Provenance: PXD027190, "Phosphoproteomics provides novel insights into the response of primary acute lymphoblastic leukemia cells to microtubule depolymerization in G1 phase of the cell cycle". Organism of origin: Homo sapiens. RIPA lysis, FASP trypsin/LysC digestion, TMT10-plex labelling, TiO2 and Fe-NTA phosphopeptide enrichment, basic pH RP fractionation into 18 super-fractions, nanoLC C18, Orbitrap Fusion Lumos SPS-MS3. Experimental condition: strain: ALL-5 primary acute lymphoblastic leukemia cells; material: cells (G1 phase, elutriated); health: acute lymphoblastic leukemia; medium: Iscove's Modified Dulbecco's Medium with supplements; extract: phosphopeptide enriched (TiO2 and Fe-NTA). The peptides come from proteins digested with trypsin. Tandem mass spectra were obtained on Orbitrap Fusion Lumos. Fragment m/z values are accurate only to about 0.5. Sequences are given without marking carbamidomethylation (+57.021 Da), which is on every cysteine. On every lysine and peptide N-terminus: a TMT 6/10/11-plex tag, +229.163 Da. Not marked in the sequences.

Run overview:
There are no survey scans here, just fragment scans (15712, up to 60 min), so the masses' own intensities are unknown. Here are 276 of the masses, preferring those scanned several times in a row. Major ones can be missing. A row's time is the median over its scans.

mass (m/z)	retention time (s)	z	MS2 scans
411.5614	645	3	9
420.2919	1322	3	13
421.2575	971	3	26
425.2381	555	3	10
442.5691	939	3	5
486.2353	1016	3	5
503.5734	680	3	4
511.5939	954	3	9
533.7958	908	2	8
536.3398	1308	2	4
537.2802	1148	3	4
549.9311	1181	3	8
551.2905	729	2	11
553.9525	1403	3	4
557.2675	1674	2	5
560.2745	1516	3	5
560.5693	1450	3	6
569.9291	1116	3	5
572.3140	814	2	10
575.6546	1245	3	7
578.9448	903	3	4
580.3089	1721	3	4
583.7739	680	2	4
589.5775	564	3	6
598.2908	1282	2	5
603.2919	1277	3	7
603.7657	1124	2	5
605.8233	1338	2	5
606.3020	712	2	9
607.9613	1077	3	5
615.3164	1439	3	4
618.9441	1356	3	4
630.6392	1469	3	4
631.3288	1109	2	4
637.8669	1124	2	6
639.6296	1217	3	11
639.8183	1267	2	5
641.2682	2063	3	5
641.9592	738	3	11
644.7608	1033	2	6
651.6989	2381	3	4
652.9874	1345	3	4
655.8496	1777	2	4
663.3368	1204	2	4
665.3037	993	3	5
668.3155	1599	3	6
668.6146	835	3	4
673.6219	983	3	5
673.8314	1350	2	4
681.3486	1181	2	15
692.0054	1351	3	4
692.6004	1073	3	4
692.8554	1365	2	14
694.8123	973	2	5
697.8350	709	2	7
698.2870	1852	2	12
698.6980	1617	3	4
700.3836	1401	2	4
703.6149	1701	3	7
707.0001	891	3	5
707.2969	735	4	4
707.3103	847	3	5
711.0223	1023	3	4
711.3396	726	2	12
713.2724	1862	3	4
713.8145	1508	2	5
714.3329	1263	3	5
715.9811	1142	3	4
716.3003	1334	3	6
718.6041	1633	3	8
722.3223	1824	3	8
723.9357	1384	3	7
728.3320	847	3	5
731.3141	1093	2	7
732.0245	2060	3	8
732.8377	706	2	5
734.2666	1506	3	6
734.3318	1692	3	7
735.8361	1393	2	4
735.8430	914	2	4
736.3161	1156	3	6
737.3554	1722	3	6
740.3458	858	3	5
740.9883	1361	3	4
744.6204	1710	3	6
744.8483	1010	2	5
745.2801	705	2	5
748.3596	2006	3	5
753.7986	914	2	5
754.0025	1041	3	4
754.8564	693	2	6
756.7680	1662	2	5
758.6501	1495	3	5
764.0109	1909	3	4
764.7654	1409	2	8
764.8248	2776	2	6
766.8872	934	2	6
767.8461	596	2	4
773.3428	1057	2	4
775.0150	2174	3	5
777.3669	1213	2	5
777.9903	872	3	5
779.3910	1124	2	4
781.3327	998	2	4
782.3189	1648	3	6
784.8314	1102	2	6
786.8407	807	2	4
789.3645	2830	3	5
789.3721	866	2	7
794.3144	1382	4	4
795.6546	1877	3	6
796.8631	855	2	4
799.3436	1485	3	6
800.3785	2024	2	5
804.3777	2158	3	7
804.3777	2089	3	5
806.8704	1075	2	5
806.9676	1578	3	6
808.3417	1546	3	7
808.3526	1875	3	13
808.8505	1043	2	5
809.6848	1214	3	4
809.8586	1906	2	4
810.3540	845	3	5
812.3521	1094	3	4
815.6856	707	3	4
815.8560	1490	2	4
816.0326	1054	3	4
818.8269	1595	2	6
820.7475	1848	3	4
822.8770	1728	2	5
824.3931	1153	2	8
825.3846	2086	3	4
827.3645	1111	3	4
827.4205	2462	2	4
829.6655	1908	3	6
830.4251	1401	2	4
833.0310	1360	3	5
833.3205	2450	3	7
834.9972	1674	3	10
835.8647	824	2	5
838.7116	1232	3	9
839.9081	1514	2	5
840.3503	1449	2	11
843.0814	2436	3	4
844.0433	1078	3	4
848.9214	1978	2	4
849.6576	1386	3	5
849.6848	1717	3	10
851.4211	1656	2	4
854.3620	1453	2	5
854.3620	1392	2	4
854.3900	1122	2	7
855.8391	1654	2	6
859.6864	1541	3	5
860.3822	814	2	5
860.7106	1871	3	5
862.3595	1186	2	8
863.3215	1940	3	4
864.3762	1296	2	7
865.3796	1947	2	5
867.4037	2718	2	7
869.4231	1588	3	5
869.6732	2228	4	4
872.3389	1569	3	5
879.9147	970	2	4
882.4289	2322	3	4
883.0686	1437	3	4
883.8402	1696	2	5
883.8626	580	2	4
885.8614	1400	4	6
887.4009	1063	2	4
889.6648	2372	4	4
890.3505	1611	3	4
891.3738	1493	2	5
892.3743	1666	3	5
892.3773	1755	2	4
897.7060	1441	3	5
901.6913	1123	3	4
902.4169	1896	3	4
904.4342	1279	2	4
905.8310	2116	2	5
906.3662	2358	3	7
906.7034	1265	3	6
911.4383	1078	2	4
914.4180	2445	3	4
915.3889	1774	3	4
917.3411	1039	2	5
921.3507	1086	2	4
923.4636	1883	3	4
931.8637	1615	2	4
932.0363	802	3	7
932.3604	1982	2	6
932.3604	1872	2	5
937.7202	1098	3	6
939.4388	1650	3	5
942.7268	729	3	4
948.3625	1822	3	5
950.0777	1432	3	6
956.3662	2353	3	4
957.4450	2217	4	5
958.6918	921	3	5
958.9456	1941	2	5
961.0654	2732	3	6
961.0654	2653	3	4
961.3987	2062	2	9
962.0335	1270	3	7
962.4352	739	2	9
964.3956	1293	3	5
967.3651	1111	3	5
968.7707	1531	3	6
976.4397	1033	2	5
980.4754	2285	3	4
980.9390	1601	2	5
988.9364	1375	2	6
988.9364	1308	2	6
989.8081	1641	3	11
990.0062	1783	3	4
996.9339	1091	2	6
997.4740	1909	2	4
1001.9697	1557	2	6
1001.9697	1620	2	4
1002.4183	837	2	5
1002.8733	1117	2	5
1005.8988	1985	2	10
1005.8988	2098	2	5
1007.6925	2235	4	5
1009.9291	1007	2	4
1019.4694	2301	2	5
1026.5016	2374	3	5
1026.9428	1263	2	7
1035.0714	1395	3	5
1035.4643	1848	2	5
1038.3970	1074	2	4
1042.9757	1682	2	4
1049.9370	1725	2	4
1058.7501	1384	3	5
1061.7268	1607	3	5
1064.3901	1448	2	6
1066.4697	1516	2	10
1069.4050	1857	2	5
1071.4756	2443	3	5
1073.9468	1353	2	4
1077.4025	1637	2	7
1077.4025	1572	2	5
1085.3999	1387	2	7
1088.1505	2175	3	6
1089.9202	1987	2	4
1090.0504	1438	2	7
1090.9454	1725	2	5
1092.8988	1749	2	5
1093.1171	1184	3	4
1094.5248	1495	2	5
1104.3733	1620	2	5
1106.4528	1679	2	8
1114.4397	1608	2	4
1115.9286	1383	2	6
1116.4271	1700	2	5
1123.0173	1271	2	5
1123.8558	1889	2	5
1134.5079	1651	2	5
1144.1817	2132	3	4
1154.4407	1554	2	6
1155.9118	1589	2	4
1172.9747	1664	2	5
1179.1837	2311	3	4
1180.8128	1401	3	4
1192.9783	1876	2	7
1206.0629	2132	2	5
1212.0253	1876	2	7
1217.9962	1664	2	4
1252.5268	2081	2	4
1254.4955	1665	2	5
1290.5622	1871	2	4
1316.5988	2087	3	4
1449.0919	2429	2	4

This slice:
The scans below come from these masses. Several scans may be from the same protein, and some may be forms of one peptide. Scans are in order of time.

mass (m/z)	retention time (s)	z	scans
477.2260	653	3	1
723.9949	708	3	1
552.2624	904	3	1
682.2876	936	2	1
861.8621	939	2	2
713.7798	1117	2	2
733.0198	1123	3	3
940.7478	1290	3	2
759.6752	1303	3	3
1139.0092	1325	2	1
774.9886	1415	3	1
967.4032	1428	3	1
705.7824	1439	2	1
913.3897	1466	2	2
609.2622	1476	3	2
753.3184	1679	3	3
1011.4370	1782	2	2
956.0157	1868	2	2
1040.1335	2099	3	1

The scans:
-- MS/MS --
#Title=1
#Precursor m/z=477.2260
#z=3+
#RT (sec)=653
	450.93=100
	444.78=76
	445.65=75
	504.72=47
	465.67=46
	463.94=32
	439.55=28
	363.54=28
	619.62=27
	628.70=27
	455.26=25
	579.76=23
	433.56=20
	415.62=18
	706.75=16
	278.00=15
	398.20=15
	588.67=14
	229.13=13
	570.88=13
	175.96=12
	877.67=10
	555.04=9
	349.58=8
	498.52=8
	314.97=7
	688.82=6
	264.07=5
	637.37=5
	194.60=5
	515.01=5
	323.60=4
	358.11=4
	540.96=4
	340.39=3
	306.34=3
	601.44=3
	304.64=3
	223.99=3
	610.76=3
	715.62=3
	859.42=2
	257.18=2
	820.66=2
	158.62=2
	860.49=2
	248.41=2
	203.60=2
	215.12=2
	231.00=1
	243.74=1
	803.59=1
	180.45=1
Matched peaks:
y2	304.64
y4	504.72
y5	619.62
y7	820.66
y8	877.67
y8++	439.55
b3	610.76
b6++	463.94
b9++	628.70
b7-H2O++	498.52
b8-H3PO4++	515.01
b8-H2O++	555.04
b9-H3PO4++	579.76
y6 or b4-H2O	706.75
p-H3PO4+++	444.78
Possible sequences:
  RS[+79.9663]GNSDSIER, moderate, 70%
  RSGNS[+79.9663]DSIER, very low, 30%
Same sequence; the site is what is uncertain.

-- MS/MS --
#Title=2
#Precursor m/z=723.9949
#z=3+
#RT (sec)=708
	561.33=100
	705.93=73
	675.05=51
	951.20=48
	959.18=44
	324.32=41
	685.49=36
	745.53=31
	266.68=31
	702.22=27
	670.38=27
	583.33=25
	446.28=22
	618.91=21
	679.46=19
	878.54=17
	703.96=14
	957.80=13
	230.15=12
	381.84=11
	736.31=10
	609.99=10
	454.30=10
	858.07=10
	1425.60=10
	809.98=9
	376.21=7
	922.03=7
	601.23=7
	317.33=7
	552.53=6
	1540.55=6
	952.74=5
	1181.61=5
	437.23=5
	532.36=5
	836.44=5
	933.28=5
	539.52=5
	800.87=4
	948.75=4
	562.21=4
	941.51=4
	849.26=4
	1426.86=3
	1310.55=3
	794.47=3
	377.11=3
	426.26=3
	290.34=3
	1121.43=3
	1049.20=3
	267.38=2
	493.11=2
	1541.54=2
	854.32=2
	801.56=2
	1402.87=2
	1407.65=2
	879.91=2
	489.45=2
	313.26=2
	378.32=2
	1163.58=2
Matched peaks:
y1	376.21
y2	532.36
y2++	266.68
y3++	324.32
y4++	381.84
y5++	446.28
y7	1121.43
y7++	561.33
y11++	794.47
b1	317.33
b2	454.30
b3	583.33
b4	670.38
y7-H2O++	552.53
y8-H2O++	609.99
y10-H3PO4	1402.87
y12-H3PO4++	809.98
y13-H3PO4++	878.54
b6-H3PO4	836.44
b9-H3PO4	1181.61
b10-H3PO4	1310.55
b11-H3PO4	1425.60
b12-H3PO4	1540.55
b13-H3PO4++	849.26
a2	426.26
y8++ or y13+++	618.91
y9++ or y10-H3PO4++	702.22
y11-H3PO4++ or y4-NH3	745.53
b12-H3PO4 iso1	1541.54
Possible sequences:
  SHESPS[+79.9663]DTEEDDRK, moderate, 70%
  SHES[+79.9663]PSDTEEDDRK, very low, 15%
  SHESPSDT[+79.9663]EEDDRK, very low, 10%
Same sequence; the site is what is uncertain.

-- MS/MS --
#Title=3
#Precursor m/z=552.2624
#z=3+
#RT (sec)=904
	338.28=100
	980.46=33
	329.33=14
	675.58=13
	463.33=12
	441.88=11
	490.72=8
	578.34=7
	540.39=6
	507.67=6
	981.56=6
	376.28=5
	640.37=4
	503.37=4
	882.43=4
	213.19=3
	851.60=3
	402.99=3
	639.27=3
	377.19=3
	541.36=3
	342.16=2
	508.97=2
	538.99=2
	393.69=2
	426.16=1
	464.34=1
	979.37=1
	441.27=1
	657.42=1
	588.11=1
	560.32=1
Matched peaks:
y1	376.28
y2	463.33
y3	578.34
y4	675.58
y4++	338.28
y5++	402.99
y7++	508.97
b4	639.27
b7	980.46
y4-H2O++	329.33
b7-H3PO4	882.43
b7-H3PO4++	441.88
b7++ or b8-H3PO4++	490.72
y2 iso1	464.34
b7 iso1	981.56
Possible sequences:
  QGGS[+79.9663]PDEPDSK, very high, 99%

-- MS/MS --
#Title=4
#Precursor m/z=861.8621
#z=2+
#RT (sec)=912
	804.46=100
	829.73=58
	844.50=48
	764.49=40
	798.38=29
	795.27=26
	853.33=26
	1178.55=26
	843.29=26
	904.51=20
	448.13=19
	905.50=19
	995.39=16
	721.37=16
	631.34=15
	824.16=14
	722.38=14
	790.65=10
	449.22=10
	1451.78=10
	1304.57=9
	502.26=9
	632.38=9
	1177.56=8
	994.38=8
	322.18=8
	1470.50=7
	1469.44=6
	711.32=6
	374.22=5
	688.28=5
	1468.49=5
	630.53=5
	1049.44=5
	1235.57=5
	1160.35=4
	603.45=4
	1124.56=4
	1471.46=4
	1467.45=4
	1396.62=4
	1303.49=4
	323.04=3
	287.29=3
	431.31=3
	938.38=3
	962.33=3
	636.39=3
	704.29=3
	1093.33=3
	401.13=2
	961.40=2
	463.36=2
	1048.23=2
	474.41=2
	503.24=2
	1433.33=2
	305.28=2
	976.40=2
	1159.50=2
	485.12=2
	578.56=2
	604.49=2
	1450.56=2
Matched peaks:
y2	322.18
b1	287.29
b2	374.22
b3	502.26
b4	631.34
b5	688.28
b7	904.51
b8	961.40
b10	1177.56
y2-NH3	305.28
y4-H3PO4	448.13
y7-H3PO4	721.37
y10-H3PO4	994.38
b10-H2O	1159.50
b12-H3PO4	1303.49
b13-H3PO4	1450.56
a3	474.41
a4	603.45
b3 iso1	503.24
Possible sequences:
  GSQEGSEGSEGS[+79.9663]FR, very high, 98%

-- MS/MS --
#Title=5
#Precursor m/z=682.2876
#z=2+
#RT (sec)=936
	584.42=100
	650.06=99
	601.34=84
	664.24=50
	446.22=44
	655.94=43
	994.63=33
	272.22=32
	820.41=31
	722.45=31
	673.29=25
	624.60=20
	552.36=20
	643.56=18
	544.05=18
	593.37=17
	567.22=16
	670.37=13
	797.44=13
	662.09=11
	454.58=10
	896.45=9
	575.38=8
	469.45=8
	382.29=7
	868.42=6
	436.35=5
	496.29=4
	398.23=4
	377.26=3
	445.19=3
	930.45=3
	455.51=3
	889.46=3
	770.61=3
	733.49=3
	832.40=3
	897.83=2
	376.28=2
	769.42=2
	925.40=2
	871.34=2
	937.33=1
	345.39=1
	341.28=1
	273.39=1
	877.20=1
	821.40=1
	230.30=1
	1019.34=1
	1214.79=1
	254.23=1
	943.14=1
Matched peaks:
y2	272.22
y4	496.29
y5	567.22
y8	820.41
b1	377.26
b2	544.05
b5	797.44
b6	868.42
b7	925.40
y2-H2O	254.23
y3-H3PO4	341.28
y4-H3PO4	398.23
y5-H3PO4	469.45
y8-H3PO4	722.45
y9-H3PO4	889.46
y9-H3PO4++	445.19
b2-H3PO4	446.22
b6-H3PO4	770.61
a4	670.37
p-H2O++	673.29
y8 iso1	821.40
Possible sequences:
  M[+15.9949]S[+79.9663]PGVAGS[+79.9663]PR, very high, 99%

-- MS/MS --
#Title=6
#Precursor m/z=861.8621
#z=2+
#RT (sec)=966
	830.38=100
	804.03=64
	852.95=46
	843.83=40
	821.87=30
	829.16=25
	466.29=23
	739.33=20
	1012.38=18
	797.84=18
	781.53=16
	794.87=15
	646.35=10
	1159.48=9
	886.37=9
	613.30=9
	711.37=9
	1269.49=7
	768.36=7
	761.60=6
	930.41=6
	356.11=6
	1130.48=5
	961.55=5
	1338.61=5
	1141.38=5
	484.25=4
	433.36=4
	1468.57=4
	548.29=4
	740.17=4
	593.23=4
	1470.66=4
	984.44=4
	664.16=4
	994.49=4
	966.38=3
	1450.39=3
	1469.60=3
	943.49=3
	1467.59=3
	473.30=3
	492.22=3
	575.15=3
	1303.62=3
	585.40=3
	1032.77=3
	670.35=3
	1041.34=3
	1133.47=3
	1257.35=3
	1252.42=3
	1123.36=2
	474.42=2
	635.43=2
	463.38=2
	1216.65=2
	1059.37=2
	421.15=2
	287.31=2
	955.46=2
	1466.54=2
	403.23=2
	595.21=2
Matched peaks:
y4	466.29
y5	595.21
y7	739.33
y9	955.46
y10	1012.38
y12	1269.49
y12++	635.43
b1	287.31
b4	711.37
b5	768.36
b7	984.44
b8	1041.34
y10-H2O	994.49
y13-H3PO4	1338.61
b2-H3PO4	356.11
b3-H3PO4	484.25
b4-H3PO4	613.30
b5-H3PO4	670.35
b7-H3PO4	886.37
b7-H2O	966.38
b8-H3PO4	943.49
b10-H3PO4	1159.48
b11-H3PO4	1216.65
b12-H3PO4	1303.62
p-H2O++	852.95
y7 iso1	740.17
Possible sequences:
  GS[+79.9663]QEGSEGSEGSFR, very high, 99%

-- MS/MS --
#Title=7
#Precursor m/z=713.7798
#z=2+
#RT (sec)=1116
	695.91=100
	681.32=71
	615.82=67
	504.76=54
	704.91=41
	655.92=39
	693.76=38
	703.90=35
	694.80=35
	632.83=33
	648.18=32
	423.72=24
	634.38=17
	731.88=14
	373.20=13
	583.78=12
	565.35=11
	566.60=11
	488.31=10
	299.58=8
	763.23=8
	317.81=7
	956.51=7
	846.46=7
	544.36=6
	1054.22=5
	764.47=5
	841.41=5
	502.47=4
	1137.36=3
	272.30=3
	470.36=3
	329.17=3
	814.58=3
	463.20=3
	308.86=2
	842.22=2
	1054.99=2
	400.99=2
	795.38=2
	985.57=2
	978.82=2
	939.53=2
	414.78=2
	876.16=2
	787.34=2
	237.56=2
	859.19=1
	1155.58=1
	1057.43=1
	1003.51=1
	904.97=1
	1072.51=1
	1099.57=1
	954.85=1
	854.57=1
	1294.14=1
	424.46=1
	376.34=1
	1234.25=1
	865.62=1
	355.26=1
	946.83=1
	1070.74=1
Matched peaks:
y2	272.30
y3	373.20
y4	488.31
b2	544.36
b6	1054.22
y4-H2O	470.36
b5-H3PO4	841.41
b6-H3PO4	956.51
b7-H3PO4	1057.43
b7-H2O	1137.36
p-H2O++	704.91
b5-H3PO4 iso1	842.22
Possible sequences:
  S[+79.9663]M[+15.9949]S[+79.9663]IDDTPR, high, 90%

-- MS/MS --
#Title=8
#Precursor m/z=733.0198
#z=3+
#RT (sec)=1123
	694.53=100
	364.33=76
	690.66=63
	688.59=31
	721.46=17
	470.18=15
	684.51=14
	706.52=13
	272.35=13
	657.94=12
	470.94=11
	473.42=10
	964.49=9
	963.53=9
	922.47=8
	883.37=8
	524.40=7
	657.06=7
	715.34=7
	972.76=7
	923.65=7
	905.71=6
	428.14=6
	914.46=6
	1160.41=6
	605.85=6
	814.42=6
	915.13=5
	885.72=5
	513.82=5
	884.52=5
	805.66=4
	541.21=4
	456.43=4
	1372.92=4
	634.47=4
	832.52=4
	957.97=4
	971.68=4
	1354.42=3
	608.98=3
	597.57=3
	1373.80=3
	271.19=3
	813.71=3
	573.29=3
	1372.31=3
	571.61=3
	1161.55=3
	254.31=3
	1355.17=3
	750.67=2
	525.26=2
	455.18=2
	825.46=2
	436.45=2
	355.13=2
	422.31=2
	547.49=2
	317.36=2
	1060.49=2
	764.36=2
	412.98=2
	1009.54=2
Matched peaks:
y2	272.35
y3	428.14
y4	541.21
y4++	271.19
y6++	364.33
y8++	470.18
y9++	513.82
y11++	605.85
y12++	634.47
y14++	706.52
b1	317.36
b17++	963.53
y4-NH3	524.40
y8-NH3	922.47
b3-H3PO4	473.42
b5-H3PO4	688.59
b7-H3PO4	832.52
b11-H3PO4	1160.41
b17-H3PO4++	914.46
y4-NH3 iso1	525.26
b11-H3PO4 iso1	1161.55
Possible sequences:
  SSS[+79.9663]QSGSGPSSPDSVLRPR, low, 45%
  SS[+79.9663]SQSGSGPSSPDSVLRPR, very low, 25%
  S[+79.9663]SSQSGSGPSSPDSVLRPR, very low, 15%
  SSSQS[+79.9663]GSGPSSPDSVLRPR, very low, 5%
Same sequence; the site is what is uncertain.

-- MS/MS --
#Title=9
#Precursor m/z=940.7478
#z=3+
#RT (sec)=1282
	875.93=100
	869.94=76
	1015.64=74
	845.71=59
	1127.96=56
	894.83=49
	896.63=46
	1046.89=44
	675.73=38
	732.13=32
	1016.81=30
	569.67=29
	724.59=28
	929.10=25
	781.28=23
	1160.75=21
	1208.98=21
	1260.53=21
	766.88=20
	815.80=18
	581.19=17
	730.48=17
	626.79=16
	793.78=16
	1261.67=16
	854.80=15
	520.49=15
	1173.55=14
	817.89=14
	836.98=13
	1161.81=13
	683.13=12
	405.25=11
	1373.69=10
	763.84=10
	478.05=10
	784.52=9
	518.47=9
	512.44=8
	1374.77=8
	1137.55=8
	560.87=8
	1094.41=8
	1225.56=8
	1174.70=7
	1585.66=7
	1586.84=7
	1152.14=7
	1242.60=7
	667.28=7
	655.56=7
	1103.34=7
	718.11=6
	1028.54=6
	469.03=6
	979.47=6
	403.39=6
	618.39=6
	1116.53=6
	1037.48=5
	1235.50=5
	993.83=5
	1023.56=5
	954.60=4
Matched peaks:
y3	403.39
y4	518.47
y6	730.48
y9	1015.64
y10	1116.53
y11	1173.55
y12	1260.53
y13	1373.69
y15	1585.66
y15++	793.78
b8	1235.50
b10++	724.59
b11++	781.28
b18++	1094.41
b19++	1152.14
y12-H2O	1242.60
y15-H2O++	784.52
b4-H3PO4	655.56
b6-H3PO4++	469.03
b7-H3PO4	1023.56
b7-H3PO4++	512.44
b8-H3PO4	1137.55
b8-H3PO4++	569.67
b10-H3PO4++	675.73
b11-H3PO4++	732.13
b14-H3PO4++	854.80
b19-H3PO4++	1103.34
b20-H3PO4++	1160.75
y9 iso1	1016.81
y12 iso1	1261.67
y13 iso1	1374.77
y15 iso1	1586.84
Possible sequences:
  SRS[+79.9663]LS[+79.9663]NSNPDISGTPTSPDDEVR, very low, 25%
  SRSLS[+79.9663]NS[+79.9663]NPDISGTPTSPDDEVR, very low, 20%
  SRS[+79.9663]LSNS[+79.9663]NPDISGTPTSPDDEVR, very low, 20%
  S[+79.9663]RSLS[+79.9663]NSNPDISGTPTSPDDEVR, very low, 15%
Same sequence; the site is what is uncertain.

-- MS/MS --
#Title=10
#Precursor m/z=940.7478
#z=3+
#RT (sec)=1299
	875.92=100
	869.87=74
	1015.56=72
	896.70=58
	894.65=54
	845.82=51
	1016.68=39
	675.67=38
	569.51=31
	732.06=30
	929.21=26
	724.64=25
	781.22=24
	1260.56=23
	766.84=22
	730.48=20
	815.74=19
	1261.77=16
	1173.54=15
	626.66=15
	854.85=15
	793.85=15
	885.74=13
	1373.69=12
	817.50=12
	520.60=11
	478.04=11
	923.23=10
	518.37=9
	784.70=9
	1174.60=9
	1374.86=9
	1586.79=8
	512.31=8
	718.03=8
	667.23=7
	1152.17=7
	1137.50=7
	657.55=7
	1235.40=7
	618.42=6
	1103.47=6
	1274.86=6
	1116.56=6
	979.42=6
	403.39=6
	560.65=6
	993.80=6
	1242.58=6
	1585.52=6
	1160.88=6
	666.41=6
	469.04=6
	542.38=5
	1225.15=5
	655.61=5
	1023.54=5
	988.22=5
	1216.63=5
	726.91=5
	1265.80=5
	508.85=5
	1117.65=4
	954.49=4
Matched peaks:
y3	403.39
y4	518.37
y6	730.48
y7	817.50
y9	1015.56
y10	1116.56
y11	1173.54
y12	1260.56
y13	1373.69
y15++	793.85
b8	1235.40
b10++	724.64
b11++	781.22
b19++	1152.17
y12-H2O	1242.58
y15-H2O++	784.70
b3-H3PO4	542.38
b4-H3PO4	655.61
b6-H3PO4++	469.04
b7-H3PO4	1023.54
b7-H3PO4++	512.31
b8-H3PO4	1137.50
b8-H3PO4++	569.51
b10-H3PO4++	675.67
b11-H3PO4++	732.06
b14-H3PO4++	854.85
b20-H3PO4++	1160.88
b21-H3PO4++	1225.15
b22-H3PO4++	1274.86
y9 iso1	1016.68
y10 iso1	1117.65
y13 iso1	1374.86
Possible sequences:
  SRS[+79.9663]LS[+79.9663]NSNPDISGTPTSPDDEVR, very low, 25%
  SRS[+79.9663]LSNS[+79.9663]NPDISGTPTSPDDEVR, very low, 25%
  SRSLS[+79.9663]NS[+79.9663]NPDISGTPTSPDDEVR, very low, 20%
  S[+79.9663]RSLSNS[+79.9663]NPDISGTPTSPDDEVR, very low, 15%
Same sequence; the site is what is uncertain.

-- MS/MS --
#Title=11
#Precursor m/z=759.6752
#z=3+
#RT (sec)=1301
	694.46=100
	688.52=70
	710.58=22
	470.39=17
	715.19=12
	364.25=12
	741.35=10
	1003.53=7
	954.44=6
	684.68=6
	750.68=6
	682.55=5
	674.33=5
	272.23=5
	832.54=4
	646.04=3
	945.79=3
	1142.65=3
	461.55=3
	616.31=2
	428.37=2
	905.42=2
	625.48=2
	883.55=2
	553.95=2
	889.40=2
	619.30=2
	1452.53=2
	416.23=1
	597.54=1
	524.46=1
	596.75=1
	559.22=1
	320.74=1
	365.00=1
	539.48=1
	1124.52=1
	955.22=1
Matched peaks:
y2	272.23
y3	428.37
y6++	364.25
y8++	470.39
y11++	646.04
y12++	674.33
b4	619.30
y6-NH3	710.58
b5-H3PO4	688.52
b7-H3PO4	832.54
b8-H3PO4	889.40
b13-H3PO4	1452.53
b17-H3PO4++	954.44
Possible sequences:
  SSSQS[+79.9663]GSGPSS[+79.9663]PDSVLRPR, very low, 35%
  SSSQSGS[+79.9663]GPSS[+79.9663]PDSVLRPR, very low, 25%
  S[+79.9663]SSQSGSGPSS[+79.9663]PDSVLRPR, very low, 10%
  SS[+79.9663]SQSGSGPSS[+79.9663]PDSVLRPR, very low, 10%
Same sequence; the site is what is uncertain.

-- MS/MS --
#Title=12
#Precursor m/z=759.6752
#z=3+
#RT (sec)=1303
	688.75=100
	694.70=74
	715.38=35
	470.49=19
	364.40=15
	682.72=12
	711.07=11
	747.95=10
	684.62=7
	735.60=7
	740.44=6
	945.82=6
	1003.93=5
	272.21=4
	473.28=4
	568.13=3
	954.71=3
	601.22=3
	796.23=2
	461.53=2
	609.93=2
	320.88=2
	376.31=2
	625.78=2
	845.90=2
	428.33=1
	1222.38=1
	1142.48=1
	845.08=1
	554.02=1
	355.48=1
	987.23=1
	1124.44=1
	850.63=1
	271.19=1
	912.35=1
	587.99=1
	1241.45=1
Matched peaks:
y2	272.21
y6++	364.40
y8++	470.49
b3-H3PO4	473.28
b4-H3PO4	601.22
b17-H3PO4++	954.71
Possible sequences:
  S[+79.9663]SSQSGSGPSS[+79.9663]PDSVLRPR, very low, 20%
  SSS[+79.9663]QSGSGPSS[+79.9663]PDSVLRPR, very low, 20%
  SSSQS[+79.9663]GSGPSS[+79.9663]PDSVLRPR, very low, 15%
  SS[+79.9663]SQSGSGPSS[+79.9663]PDSVLRPR, very low, 15%
Same sequence; the site is what is uncertain.

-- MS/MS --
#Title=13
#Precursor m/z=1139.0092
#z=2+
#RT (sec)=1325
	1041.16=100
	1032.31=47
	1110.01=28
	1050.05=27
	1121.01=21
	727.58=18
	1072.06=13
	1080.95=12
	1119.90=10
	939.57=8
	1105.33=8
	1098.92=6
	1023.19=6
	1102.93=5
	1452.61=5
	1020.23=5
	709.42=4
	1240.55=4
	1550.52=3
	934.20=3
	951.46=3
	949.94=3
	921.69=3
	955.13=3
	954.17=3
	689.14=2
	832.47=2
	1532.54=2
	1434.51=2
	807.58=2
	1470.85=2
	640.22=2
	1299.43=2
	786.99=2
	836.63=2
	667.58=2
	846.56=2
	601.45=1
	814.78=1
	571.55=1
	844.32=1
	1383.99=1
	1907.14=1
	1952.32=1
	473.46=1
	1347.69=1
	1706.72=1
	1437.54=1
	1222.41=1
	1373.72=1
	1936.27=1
Matched peaks:
y6	727.58
y8	939.57
y13	1434.51
b13	1550.52
y8-H2O	921.69
b3-H3PO4	473.46
b4-H3PO4	601.45
b7-H3PO4	832.47
b11-H3PO4	1240.55
b13-H3PO4	1452.61
b13-H2O	1532.54
Possible sequences:
  S[+79.9663]SSQSGSGPSS[+79.9663]PDSVLRPR, very low, 25%
  SSS[+79.9663]QSGSGPSS[+79.9663]PDSVLRPR, very low, 20%
  SS[+79.9663]SQSGSGPSS[+79.9663]PDSVLRPR, very low, 20%
  SSSQS[+79.9663]GSGPSS[+79.9663]PDSVLRPR, very low, 5%
Same sequence; the site is what is uncertain.

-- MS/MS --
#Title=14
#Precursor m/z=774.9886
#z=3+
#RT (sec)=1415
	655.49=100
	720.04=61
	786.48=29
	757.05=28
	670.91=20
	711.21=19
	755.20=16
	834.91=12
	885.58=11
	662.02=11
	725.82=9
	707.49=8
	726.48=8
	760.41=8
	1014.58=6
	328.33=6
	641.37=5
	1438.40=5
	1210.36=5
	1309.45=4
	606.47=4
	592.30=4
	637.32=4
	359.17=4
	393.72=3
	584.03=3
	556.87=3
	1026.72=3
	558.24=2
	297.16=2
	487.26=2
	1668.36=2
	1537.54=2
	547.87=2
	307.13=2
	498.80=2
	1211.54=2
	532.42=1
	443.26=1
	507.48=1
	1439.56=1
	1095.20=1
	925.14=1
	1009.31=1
Matched peaks:
y3	359.17
y4	487.26
y5	558.24
y6++	328.33
y7	786.48
y7++	393.72
y8	885.58
y9	1014.58
y13++	755.20
b3	532.42
b8	1210.36
b9	1309.45
b10	1438.40
b10++	720.04
b11	1537.54
b16++	1026.72
y6-H2O	637.32
b9-H3PO4	1211.54
b10-H3PO4++	670.91
b11-H2O++	760.41
y6 or b9++	655.49
b10-H2O++ or b10-NH3++	711.21
Possible sequences:
  NTSS[+79.9663]DNS[+79.9663]DVEVMPAQSPR, low, 50%
  NTS[+79.9663]S[+79.9663]DNSDVEVMPAQSPR, very low, 15%
  NTS[+79.9663]SDNS[+79.9663]DVEVMPAQSPR, very low, 15%
  NT[+79.9663]SS[+79.9663]DNSDVEVMPAQSPR, very low, 5%
Same sequence; the site is what is uncertain.

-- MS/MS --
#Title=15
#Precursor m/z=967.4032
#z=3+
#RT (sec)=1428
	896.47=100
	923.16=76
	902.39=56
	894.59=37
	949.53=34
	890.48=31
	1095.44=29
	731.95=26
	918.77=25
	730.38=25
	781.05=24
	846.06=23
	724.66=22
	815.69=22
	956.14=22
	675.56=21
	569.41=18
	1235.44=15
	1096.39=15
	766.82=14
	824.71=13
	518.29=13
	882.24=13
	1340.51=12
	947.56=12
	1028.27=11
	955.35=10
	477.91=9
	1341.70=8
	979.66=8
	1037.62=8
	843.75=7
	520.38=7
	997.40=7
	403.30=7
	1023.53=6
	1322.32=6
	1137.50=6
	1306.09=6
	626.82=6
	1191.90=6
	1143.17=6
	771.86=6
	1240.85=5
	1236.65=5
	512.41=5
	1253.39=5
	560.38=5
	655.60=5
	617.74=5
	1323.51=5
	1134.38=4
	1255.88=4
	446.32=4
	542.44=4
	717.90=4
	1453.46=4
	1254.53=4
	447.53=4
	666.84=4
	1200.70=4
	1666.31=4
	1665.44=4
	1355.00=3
Matched peaks:
y3	403.30
y4	518.29
y6	730.38
y9	1095.44
y11	1253.39
y12	1340.51
y16++	890.48
b6++	477.91
b8	1235.44
b9++	666.84
b11++	781.05
b18++	1134.38
b19++	1191.90
y9-H3PO4	997.40
b3-H3PO4	542.44
b7-H3PO4	1023.53
b7-H3PO4++	512.41
b8-H3PO4	1137.50
b8-H3PO4++	569.41
b9-H3PO4++	617.74
b10-H3PO4++	675.56
b11-H3PO4++	731.95
b11-H2O++	771.86
b14-H2O++	894.59
b19-H3PO4++	1143.17
b20-H3PO4++	1200.70
b12-H2O++ or b12-NH3++	815.69
y9 iso1	1096.39
y11 iso1	1254.53
y12 iso1	1341.70
Possible sequences:
  S[+79.9663]RSLSNS[+79.9663]NPDISGTPTS[+79.9663]PDDEVR, very low, 15%
  S[+79.9663]RSLS[+79.9663]NSNPDISGTPTS[+79.9663]PDDEVR, very low, 15%
  SRSLS[+79.9663]NS[+79.9663]NPDISGTPTS[+79.9663]PDDEVR, very low, 15%
  SRS[+79.9663]LS[+79.9663]NSNPDISGTPTS[+79.9663]PDDEVR, very low, 10%
Same sequence; the site is what is uncertain.

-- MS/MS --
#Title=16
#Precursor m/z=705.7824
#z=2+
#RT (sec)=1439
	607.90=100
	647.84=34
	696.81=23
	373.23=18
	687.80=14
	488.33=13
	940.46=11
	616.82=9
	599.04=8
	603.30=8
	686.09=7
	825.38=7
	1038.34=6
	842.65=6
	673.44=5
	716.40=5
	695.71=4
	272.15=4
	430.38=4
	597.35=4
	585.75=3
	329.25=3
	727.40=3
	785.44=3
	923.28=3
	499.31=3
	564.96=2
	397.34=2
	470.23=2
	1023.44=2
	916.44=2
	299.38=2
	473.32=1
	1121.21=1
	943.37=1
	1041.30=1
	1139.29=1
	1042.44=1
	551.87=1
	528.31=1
Relative to scan 7, this peptide measures about 15.99 Da lighter. Shared peaks include that scan's y2, y3 and y4. Shifted by that mass: that scan's b2 to 528.31, b6 to 1038.34.
Matched peaks:
y2	272.15
y3	373.23
y4	488.33
y5	603.30
y6	716.40
b1	397.34
b2	528.31
b5	923.28
b6	1038.34
y4-H2O	470.23
y7-H3PO4	785.44
y8-H3PO4	916.44
b2-H3PO4	430.38
b3-H3PO4	597.35
b5-H3PO4	825.38
b6-H3PO4	940.46
b7-H3PO4	1041.30
p-H2O++	696.81
Possible sequences:
  S[+79.9663]MS[+79.9663]IDDTPR, very high, 99%

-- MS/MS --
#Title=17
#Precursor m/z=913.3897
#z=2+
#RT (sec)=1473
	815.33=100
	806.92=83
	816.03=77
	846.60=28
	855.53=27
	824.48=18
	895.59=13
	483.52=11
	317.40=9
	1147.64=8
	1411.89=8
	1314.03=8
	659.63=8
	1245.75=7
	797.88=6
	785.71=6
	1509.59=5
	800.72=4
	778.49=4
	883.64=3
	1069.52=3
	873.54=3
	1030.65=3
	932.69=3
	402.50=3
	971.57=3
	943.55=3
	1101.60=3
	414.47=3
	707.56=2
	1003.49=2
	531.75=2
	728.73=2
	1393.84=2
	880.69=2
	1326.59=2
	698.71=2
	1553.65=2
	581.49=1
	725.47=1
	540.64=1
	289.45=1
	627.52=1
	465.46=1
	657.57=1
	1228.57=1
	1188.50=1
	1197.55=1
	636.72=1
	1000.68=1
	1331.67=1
Matched peaks:
y3	402.50
y5	659.63
y7	883.64
y8	1030.65
y9	1101.60
y11	1245.75
y13	1509.59
b1	317.40
b2	414.47
b3	581.49
b5	725.47
b7	943.55
b8	1000.68
y6-H3PO4	728.73
y7-H3PO4	785.71
y8-H3PO4	932.69
y11-H3PO4	1147.64
y13-H3PO4	1411.89
b3-H3PO4	483.52
b4-H3PO4	540.64
b5-H3PO4	627.52
b5-H2O	707.56
b6-H3PO4	698.71
b6-H2O	778.49
b9-H3PO4	1069.52
a1	289.45
Possible sequences:
  SPS[+79.9663]GSAFGS[+79.9663]QENLR, high, 90%
  S[+79.9663]PSGSAFGS[+79.9663]QENLR, very low, 5%
Same sequence; the site is what is uncertain.

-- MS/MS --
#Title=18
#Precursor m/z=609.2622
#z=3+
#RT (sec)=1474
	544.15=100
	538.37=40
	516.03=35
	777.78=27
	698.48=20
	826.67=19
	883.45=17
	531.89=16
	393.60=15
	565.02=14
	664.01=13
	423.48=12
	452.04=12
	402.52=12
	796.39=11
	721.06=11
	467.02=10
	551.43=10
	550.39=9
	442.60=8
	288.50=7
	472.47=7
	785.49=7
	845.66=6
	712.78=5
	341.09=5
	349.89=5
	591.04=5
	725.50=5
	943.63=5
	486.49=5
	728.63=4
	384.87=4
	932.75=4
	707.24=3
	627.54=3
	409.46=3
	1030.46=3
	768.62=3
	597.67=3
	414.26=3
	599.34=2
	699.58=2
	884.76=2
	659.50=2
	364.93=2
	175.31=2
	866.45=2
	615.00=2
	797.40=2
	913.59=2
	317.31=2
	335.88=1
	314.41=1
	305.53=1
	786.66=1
The same neutral mass as scan 17, at another charge and at about the same time. The peaks in common include scan 17's b5, b7, y3, y5 and y7.
Matched peaks:
y1	175.31
y2	288.50
y3	402.52
y5	659.50
y7	883.45
y7++	442.60
y8++	516.03
y9++	551.43
b5	725.50
b6	796.39
b7	943.63
b7++	472.47
y6-H3PO4	728.63
y6-H3PO4++	364.93
y7-H3PO4	785.49
y7-H3PO4++	393.60
y8-H3PO4	932.75
y8-H3PO4++	467.02
b5-H3PO4	627.54
b7-H3PO4	845.66
b7-H3PO4++	423.48
b8-H3PO4++	452.04
b11-H3PO4++	664.01
b12-H3PO4++	721.06
b13-H3PO4++	777.78
a6	768.62
y6 or b13++	826.67
y7-H3PO4 iso1	786.66
b6 iso1	797.40
Possible sequences:
  SPS[+79.9663]GSAFGS[+79.9663]QENLR, low, 50%
  S[+79.9663]PSGSAFGS[+79.9663]QENLR, very low, 35%
  SPSGS[+79.9663]AFGS[+79.9663]QENLR, very low, 10%
Same sequence; the site is what is uncertain.

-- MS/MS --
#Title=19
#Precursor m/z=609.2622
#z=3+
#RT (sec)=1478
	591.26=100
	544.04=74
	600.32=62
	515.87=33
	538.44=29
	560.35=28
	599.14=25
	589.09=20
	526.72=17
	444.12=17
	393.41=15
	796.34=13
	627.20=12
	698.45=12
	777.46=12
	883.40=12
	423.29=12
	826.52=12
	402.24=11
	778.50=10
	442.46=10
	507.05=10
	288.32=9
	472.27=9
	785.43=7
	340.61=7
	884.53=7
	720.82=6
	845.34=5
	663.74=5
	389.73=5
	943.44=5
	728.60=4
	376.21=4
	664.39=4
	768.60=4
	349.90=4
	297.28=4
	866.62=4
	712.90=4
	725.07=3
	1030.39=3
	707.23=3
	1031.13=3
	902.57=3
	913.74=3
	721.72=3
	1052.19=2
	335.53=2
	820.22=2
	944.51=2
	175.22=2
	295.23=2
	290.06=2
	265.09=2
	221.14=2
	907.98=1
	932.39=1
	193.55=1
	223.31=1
Same neutral mass as scan 17, at another charge and at about the same time. A modification may sit on another residue here, which would move the fragments between the two sites. Shared peaks include that scan's b7, y3, y7 and y8.
Matched peaks:
y1	175.22
y2	288.32
y3	402.24
y7	883.40
y7++	442.46
y8	1030.39
y8++	515.87
b6	796.34
b7	943.44
b7++	472.27
b11++	712.90
y7-H3PO4	785.43
y7-H3PO4++	393.41
y8-H3PO4	932.39
b6-H3PO4	698.45
b7-H3PO4++	423.29
b8-H3PO4	902.57
b10-H3PO4++	599.14
b11-H3PO4++	663.74
b12-H3PO4++	720.82
b13-H3PO4++	777.46
b13++ or y6	826.52
y7 iso1	884.53
b7 iso1	944.51
Possible sequences:
  S[+79.9663]PSGSAFGS[+79.9663]QENLR, high, 85%
  SPS[+79.9663]GSAFGS[+79.9663]QENLR, very low, 10%
Same sequence; the site is what is uncertain.

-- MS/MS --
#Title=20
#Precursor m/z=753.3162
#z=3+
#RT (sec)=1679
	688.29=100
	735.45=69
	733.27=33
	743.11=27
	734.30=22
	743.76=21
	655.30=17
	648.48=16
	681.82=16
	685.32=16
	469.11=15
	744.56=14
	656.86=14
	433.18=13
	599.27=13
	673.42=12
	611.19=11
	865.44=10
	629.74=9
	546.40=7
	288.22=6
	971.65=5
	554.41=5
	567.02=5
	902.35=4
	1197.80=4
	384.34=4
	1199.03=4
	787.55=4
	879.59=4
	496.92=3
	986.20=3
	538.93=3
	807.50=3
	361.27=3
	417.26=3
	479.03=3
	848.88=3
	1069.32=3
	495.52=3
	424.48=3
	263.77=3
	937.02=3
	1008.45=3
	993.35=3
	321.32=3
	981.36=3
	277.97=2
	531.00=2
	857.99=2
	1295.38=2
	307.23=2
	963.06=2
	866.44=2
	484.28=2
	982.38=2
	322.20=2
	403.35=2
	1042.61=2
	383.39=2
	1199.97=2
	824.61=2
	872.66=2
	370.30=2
Matched peaks:
y2	288.22
y3	417.26
y6	787.55
y7	902.35
y8	1069.32
y10++	648.48
y10-H3PO4++	599.27
b3-H3PO4	554.41
b3-H3PO4++	277.97
b4-H3PO4++	321.32
b6-H3PO4	865.44
b6-H3PO4++	433.18
b8-H3PO4++	546.40
b9-H3PO4++	629.74
b13-H3PO4++	872.66
b15-H3PO4++	993.35
b6-H3PO4 iso1	866.44
Possible sequences:
  RS[+79.9663]VSGS[+79.9663]PES[+79.9663]DELQELR, low, 55%
  RSVS[+79.9663]GS[+79.9663]PES[+79.9663]DELQELR, very low, 35%
  RS[+79.9663]VS[+79.9663]GSPES[+79.9663]DELQELR, very low, 5%
Same sequence; the site is what is uncertain.

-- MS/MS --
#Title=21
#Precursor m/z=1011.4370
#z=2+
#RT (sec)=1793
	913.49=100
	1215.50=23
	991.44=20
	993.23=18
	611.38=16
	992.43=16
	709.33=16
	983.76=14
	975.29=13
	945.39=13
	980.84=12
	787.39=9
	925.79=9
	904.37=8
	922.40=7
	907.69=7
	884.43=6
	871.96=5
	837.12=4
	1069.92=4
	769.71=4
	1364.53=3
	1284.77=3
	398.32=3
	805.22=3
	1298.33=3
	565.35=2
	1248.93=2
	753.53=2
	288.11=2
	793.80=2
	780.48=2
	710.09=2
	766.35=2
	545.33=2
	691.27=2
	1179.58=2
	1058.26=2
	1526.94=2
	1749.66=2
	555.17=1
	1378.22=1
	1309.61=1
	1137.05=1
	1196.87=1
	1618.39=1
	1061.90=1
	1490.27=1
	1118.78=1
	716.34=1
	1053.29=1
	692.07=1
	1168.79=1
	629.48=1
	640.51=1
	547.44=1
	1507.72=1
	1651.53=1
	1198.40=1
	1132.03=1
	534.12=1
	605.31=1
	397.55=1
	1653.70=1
Matched peaks:
y2	288.11
y4	545.33
y6	787.39
y10	1215.50
b6	904.37
y7-H2O	884.43
y11-H3PO4	1284.77
b2-H3PO4	398.32
b3-H2O	565.35
b5-H3PO4	709.33
b12-H3PO4	1507.72
Possible sequences:
  S[+79.9663]VSGS[+79.9663]PESDELQELR, moderate, 75%
  S[+79.9663]VS[+79.9663]GSPESDELQELR, very low, 10%
  SVS[+79.9663]GS[+79.9663]PESDELQELR, very low, 10%
Same sequence; the site is what is uncertain.

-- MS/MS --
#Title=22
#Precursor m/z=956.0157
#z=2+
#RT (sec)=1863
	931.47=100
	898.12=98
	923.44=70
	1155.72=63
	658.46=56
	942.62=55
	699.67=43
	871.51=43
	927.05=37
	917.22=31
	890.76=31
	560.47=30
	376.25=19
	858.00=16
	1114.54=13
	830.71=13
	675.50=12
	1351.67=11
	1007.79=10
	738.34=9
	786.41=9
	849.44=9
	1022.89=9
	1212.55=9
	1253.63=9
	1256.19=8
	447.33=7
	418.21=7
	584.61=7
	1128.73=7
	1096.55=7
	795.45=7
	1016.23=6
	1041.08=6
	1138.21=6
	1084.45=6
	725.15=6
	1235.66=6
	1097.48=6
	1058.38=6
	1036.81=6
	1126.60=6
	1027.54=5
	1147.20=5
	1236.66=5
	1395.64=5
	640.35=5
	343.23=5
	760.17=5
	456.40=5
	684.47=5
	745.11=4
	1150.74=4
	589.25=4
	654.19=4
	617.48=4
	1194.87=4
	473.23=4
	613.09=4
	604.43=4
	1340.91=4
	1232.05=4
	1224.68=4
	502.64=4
Matched peaks:
y1	376.25
y2	447.33
y3	560.47
y4	675.50
y6	871.51
y9	1212.55
b1	343.23
b2	456.40
b4	699.67
b5	786.41
b10	1351.67
y8-H3PO4	1027.54
y9-H3PO4	1114.54
b7-H3PO4	942.62
b10-H3PO4	1253.63
Possible sequences:
  LLQDSSS[+79.9663]PVDLAK, moderate, 65%
  LLQDSS[+79.9663]SPVDLAK, very low, 30%
Same sequence; the site is what is uncertain.

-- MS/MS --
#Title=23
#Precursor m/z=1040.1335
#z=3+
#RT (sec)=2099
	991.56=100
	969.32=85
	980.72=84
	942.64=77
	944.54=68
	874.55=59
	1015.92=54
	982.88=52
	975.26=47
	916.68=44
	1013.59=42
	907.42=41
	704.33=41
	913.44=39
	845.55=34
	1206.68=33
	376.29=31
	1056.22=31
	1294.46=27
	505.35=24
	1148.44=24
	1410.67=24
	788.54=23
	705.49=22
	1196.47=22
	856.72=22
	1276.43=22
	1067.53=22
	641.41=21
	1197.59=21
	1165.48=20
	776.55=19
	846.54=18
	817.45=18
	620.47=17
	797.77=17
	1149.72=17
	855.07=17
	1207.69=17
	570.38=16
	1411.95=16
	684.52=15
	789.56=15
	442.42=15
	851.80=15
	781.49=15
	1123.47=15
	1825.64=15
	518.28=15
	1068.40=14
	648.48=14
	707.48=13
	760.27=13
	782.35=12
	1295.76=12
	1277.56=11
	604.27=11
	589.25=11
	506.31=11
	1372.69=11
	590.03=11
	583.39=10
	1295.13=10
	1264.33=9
Matched peaks:
y1	376.29
y2	505.35
y3	620.47
y4	707.48
y5	874.55
y7	1165.48
y7++	583.39
y8	1294.46
y9++	704.33
y11++	797.77
y12++	855.07
y16++	1056.22
b2	442.42
b3	570.38
b4	641.41
b6	845.55
b11	1410.67
b14++	856.72
b15++	913.44
b18++	1123.47
y6-H3PO4	907.42
y7-H3PO4	1067.53
y7-NH3	1148.44
y8-H3PO4	1196.47
y8-H2O	1276.43
b7-NH3	991.56
b5 or y11-H2O++	788.54
b9 or b19++	1206.68
y2 iso1	506.31
b6 iso1	846.54
y7-H3PO4 iso1	1068.40
y8-H3PO4 iso1	1197.59
y8-H2O iso1	1277.56
Possible sequences:
  VLQAM[+15.9949]GYPTGFDADIECMS[+79.9663]SDEK, moderate, 80%
  VLQAM[+15.9949]GYPTGFDADIECMSS[+79.9663]DEK, very low, 15%
Same sequence; the site is what is uncertain.

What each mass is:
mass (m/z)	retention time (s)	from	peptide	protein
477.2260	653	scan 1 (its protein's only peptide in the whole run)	RS[+79.9663]GNSDSIER (site uncertain)	APTX (rests on one peptide)
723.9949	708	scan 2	SHESPS[+79.9663]DTEEDDRK (site uncertain)	FOXN3
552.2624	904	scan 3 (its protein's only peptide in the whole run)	QGGS[+79.9663]PDEPDSK	AKAP8L (rests on one peptide)
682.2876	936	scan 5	M[+15.9949]S[+79.9663]PGVAGS[+79.9663]PR	NCOA2
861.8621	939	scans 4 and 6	GS[+79.9663]QEGSEGSEGSFR	FOXN3
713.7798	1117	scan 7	S[+79.9663]M[+15.9949]S[+79.9663]IDDTPR	DOCK7
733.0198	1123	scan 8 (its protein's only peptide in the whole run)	SSS[+79.9663]QSGSGPSSPDSVLRPR (site uncertain)	LRCH4 (rests on one peptide)
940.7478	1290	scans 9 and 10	SRS[+79.9663]LS[+79.9663]NSNPDISGTPTSPDDEVR (only a guess)	DOCK7, if the peptide is right
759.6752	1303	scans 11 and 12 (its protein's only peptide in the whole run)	SSSQS[+79.9663]GSGPSS[+79.9663]PDSVLRPR (site uncertain)	LRCH4 (rests on one peptide)
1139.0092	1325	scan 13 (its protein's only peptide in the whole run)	S[+79.9663]SSQSGSGPSS[+79.9663]PDSVLRPR (only a guess)	LRCH4, if the peptide is right (rests on one peptide)
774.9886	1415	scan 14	NTSS[+79.9663]DNS[+79.9663]DVEVMPAQSPR (site uncertain)	CHD8
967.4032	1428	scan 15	S[+79.9663]RSLSNS[+79.9663]NPDISGTPTS[+79.9663]PDDEVR (only a guess)	DOCK7, if the peptide is right
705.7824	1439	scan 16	S[+79.9663]MS[+79.9663]IDDTPR	DOCK7
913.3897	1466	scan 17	SPS[+79.9663]GSAFGS[+79.9663]QENLR (site uncertain)	DOCK7
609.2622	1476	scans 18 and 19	S[+79.9663]PSGSAFGS[+79.9663]QENLR (site uncertain)	DOCK7
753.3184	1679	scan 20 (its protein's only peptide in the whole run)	RS[+79.9663]VSGS[+79.9663]PES[+79.9663]DELQELR (site uncertain)	TICRR (rests on one peptide)
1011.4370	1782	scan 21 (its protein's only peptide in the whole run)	S[+79.9663]VSGS[+79.9663]PESDELQELR (site uncertain)	TICRR (rests on one peptide)
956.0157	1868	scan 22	LLQDSSS[+79.9663]PVDLAK (site uncertain)	NCOA2
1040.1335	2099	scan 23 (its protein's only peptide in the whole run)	VLQAM[+15.9949]GYPTGFDADIECMS[+79.9663]SDEK (site uncertain)	STRBP (rests on one peptide)

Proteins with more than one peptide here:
- Scans 2, 4 and 6: 2 peptides of Forkhead box protein N3 (FOXN3, O00409). These scans cover residues 372-399 of its 490 residues.
- Scans 5 and 22: 2 peptides of Nuclear receptor coactivator 2 (NCOA2, Q15596). These scans cover residues 492-501 and 693-705 of its 1464 residues.
- Scans 7, 10, 16, 17, 18 and 19: 3 peptides of Dedicator of cytokinesis protein 7 (DOCK7, Q96N67). These scans cover residues 180-188, 894-916 and 1430-1443 of its 2140 residues. Scans 9 and 15 may belong here too.
- Scans 20 and 21: 2 peptides of Treslin (TICRR, Q7Z2Z1). These scans cover residues 833-848 of its 1910 residues.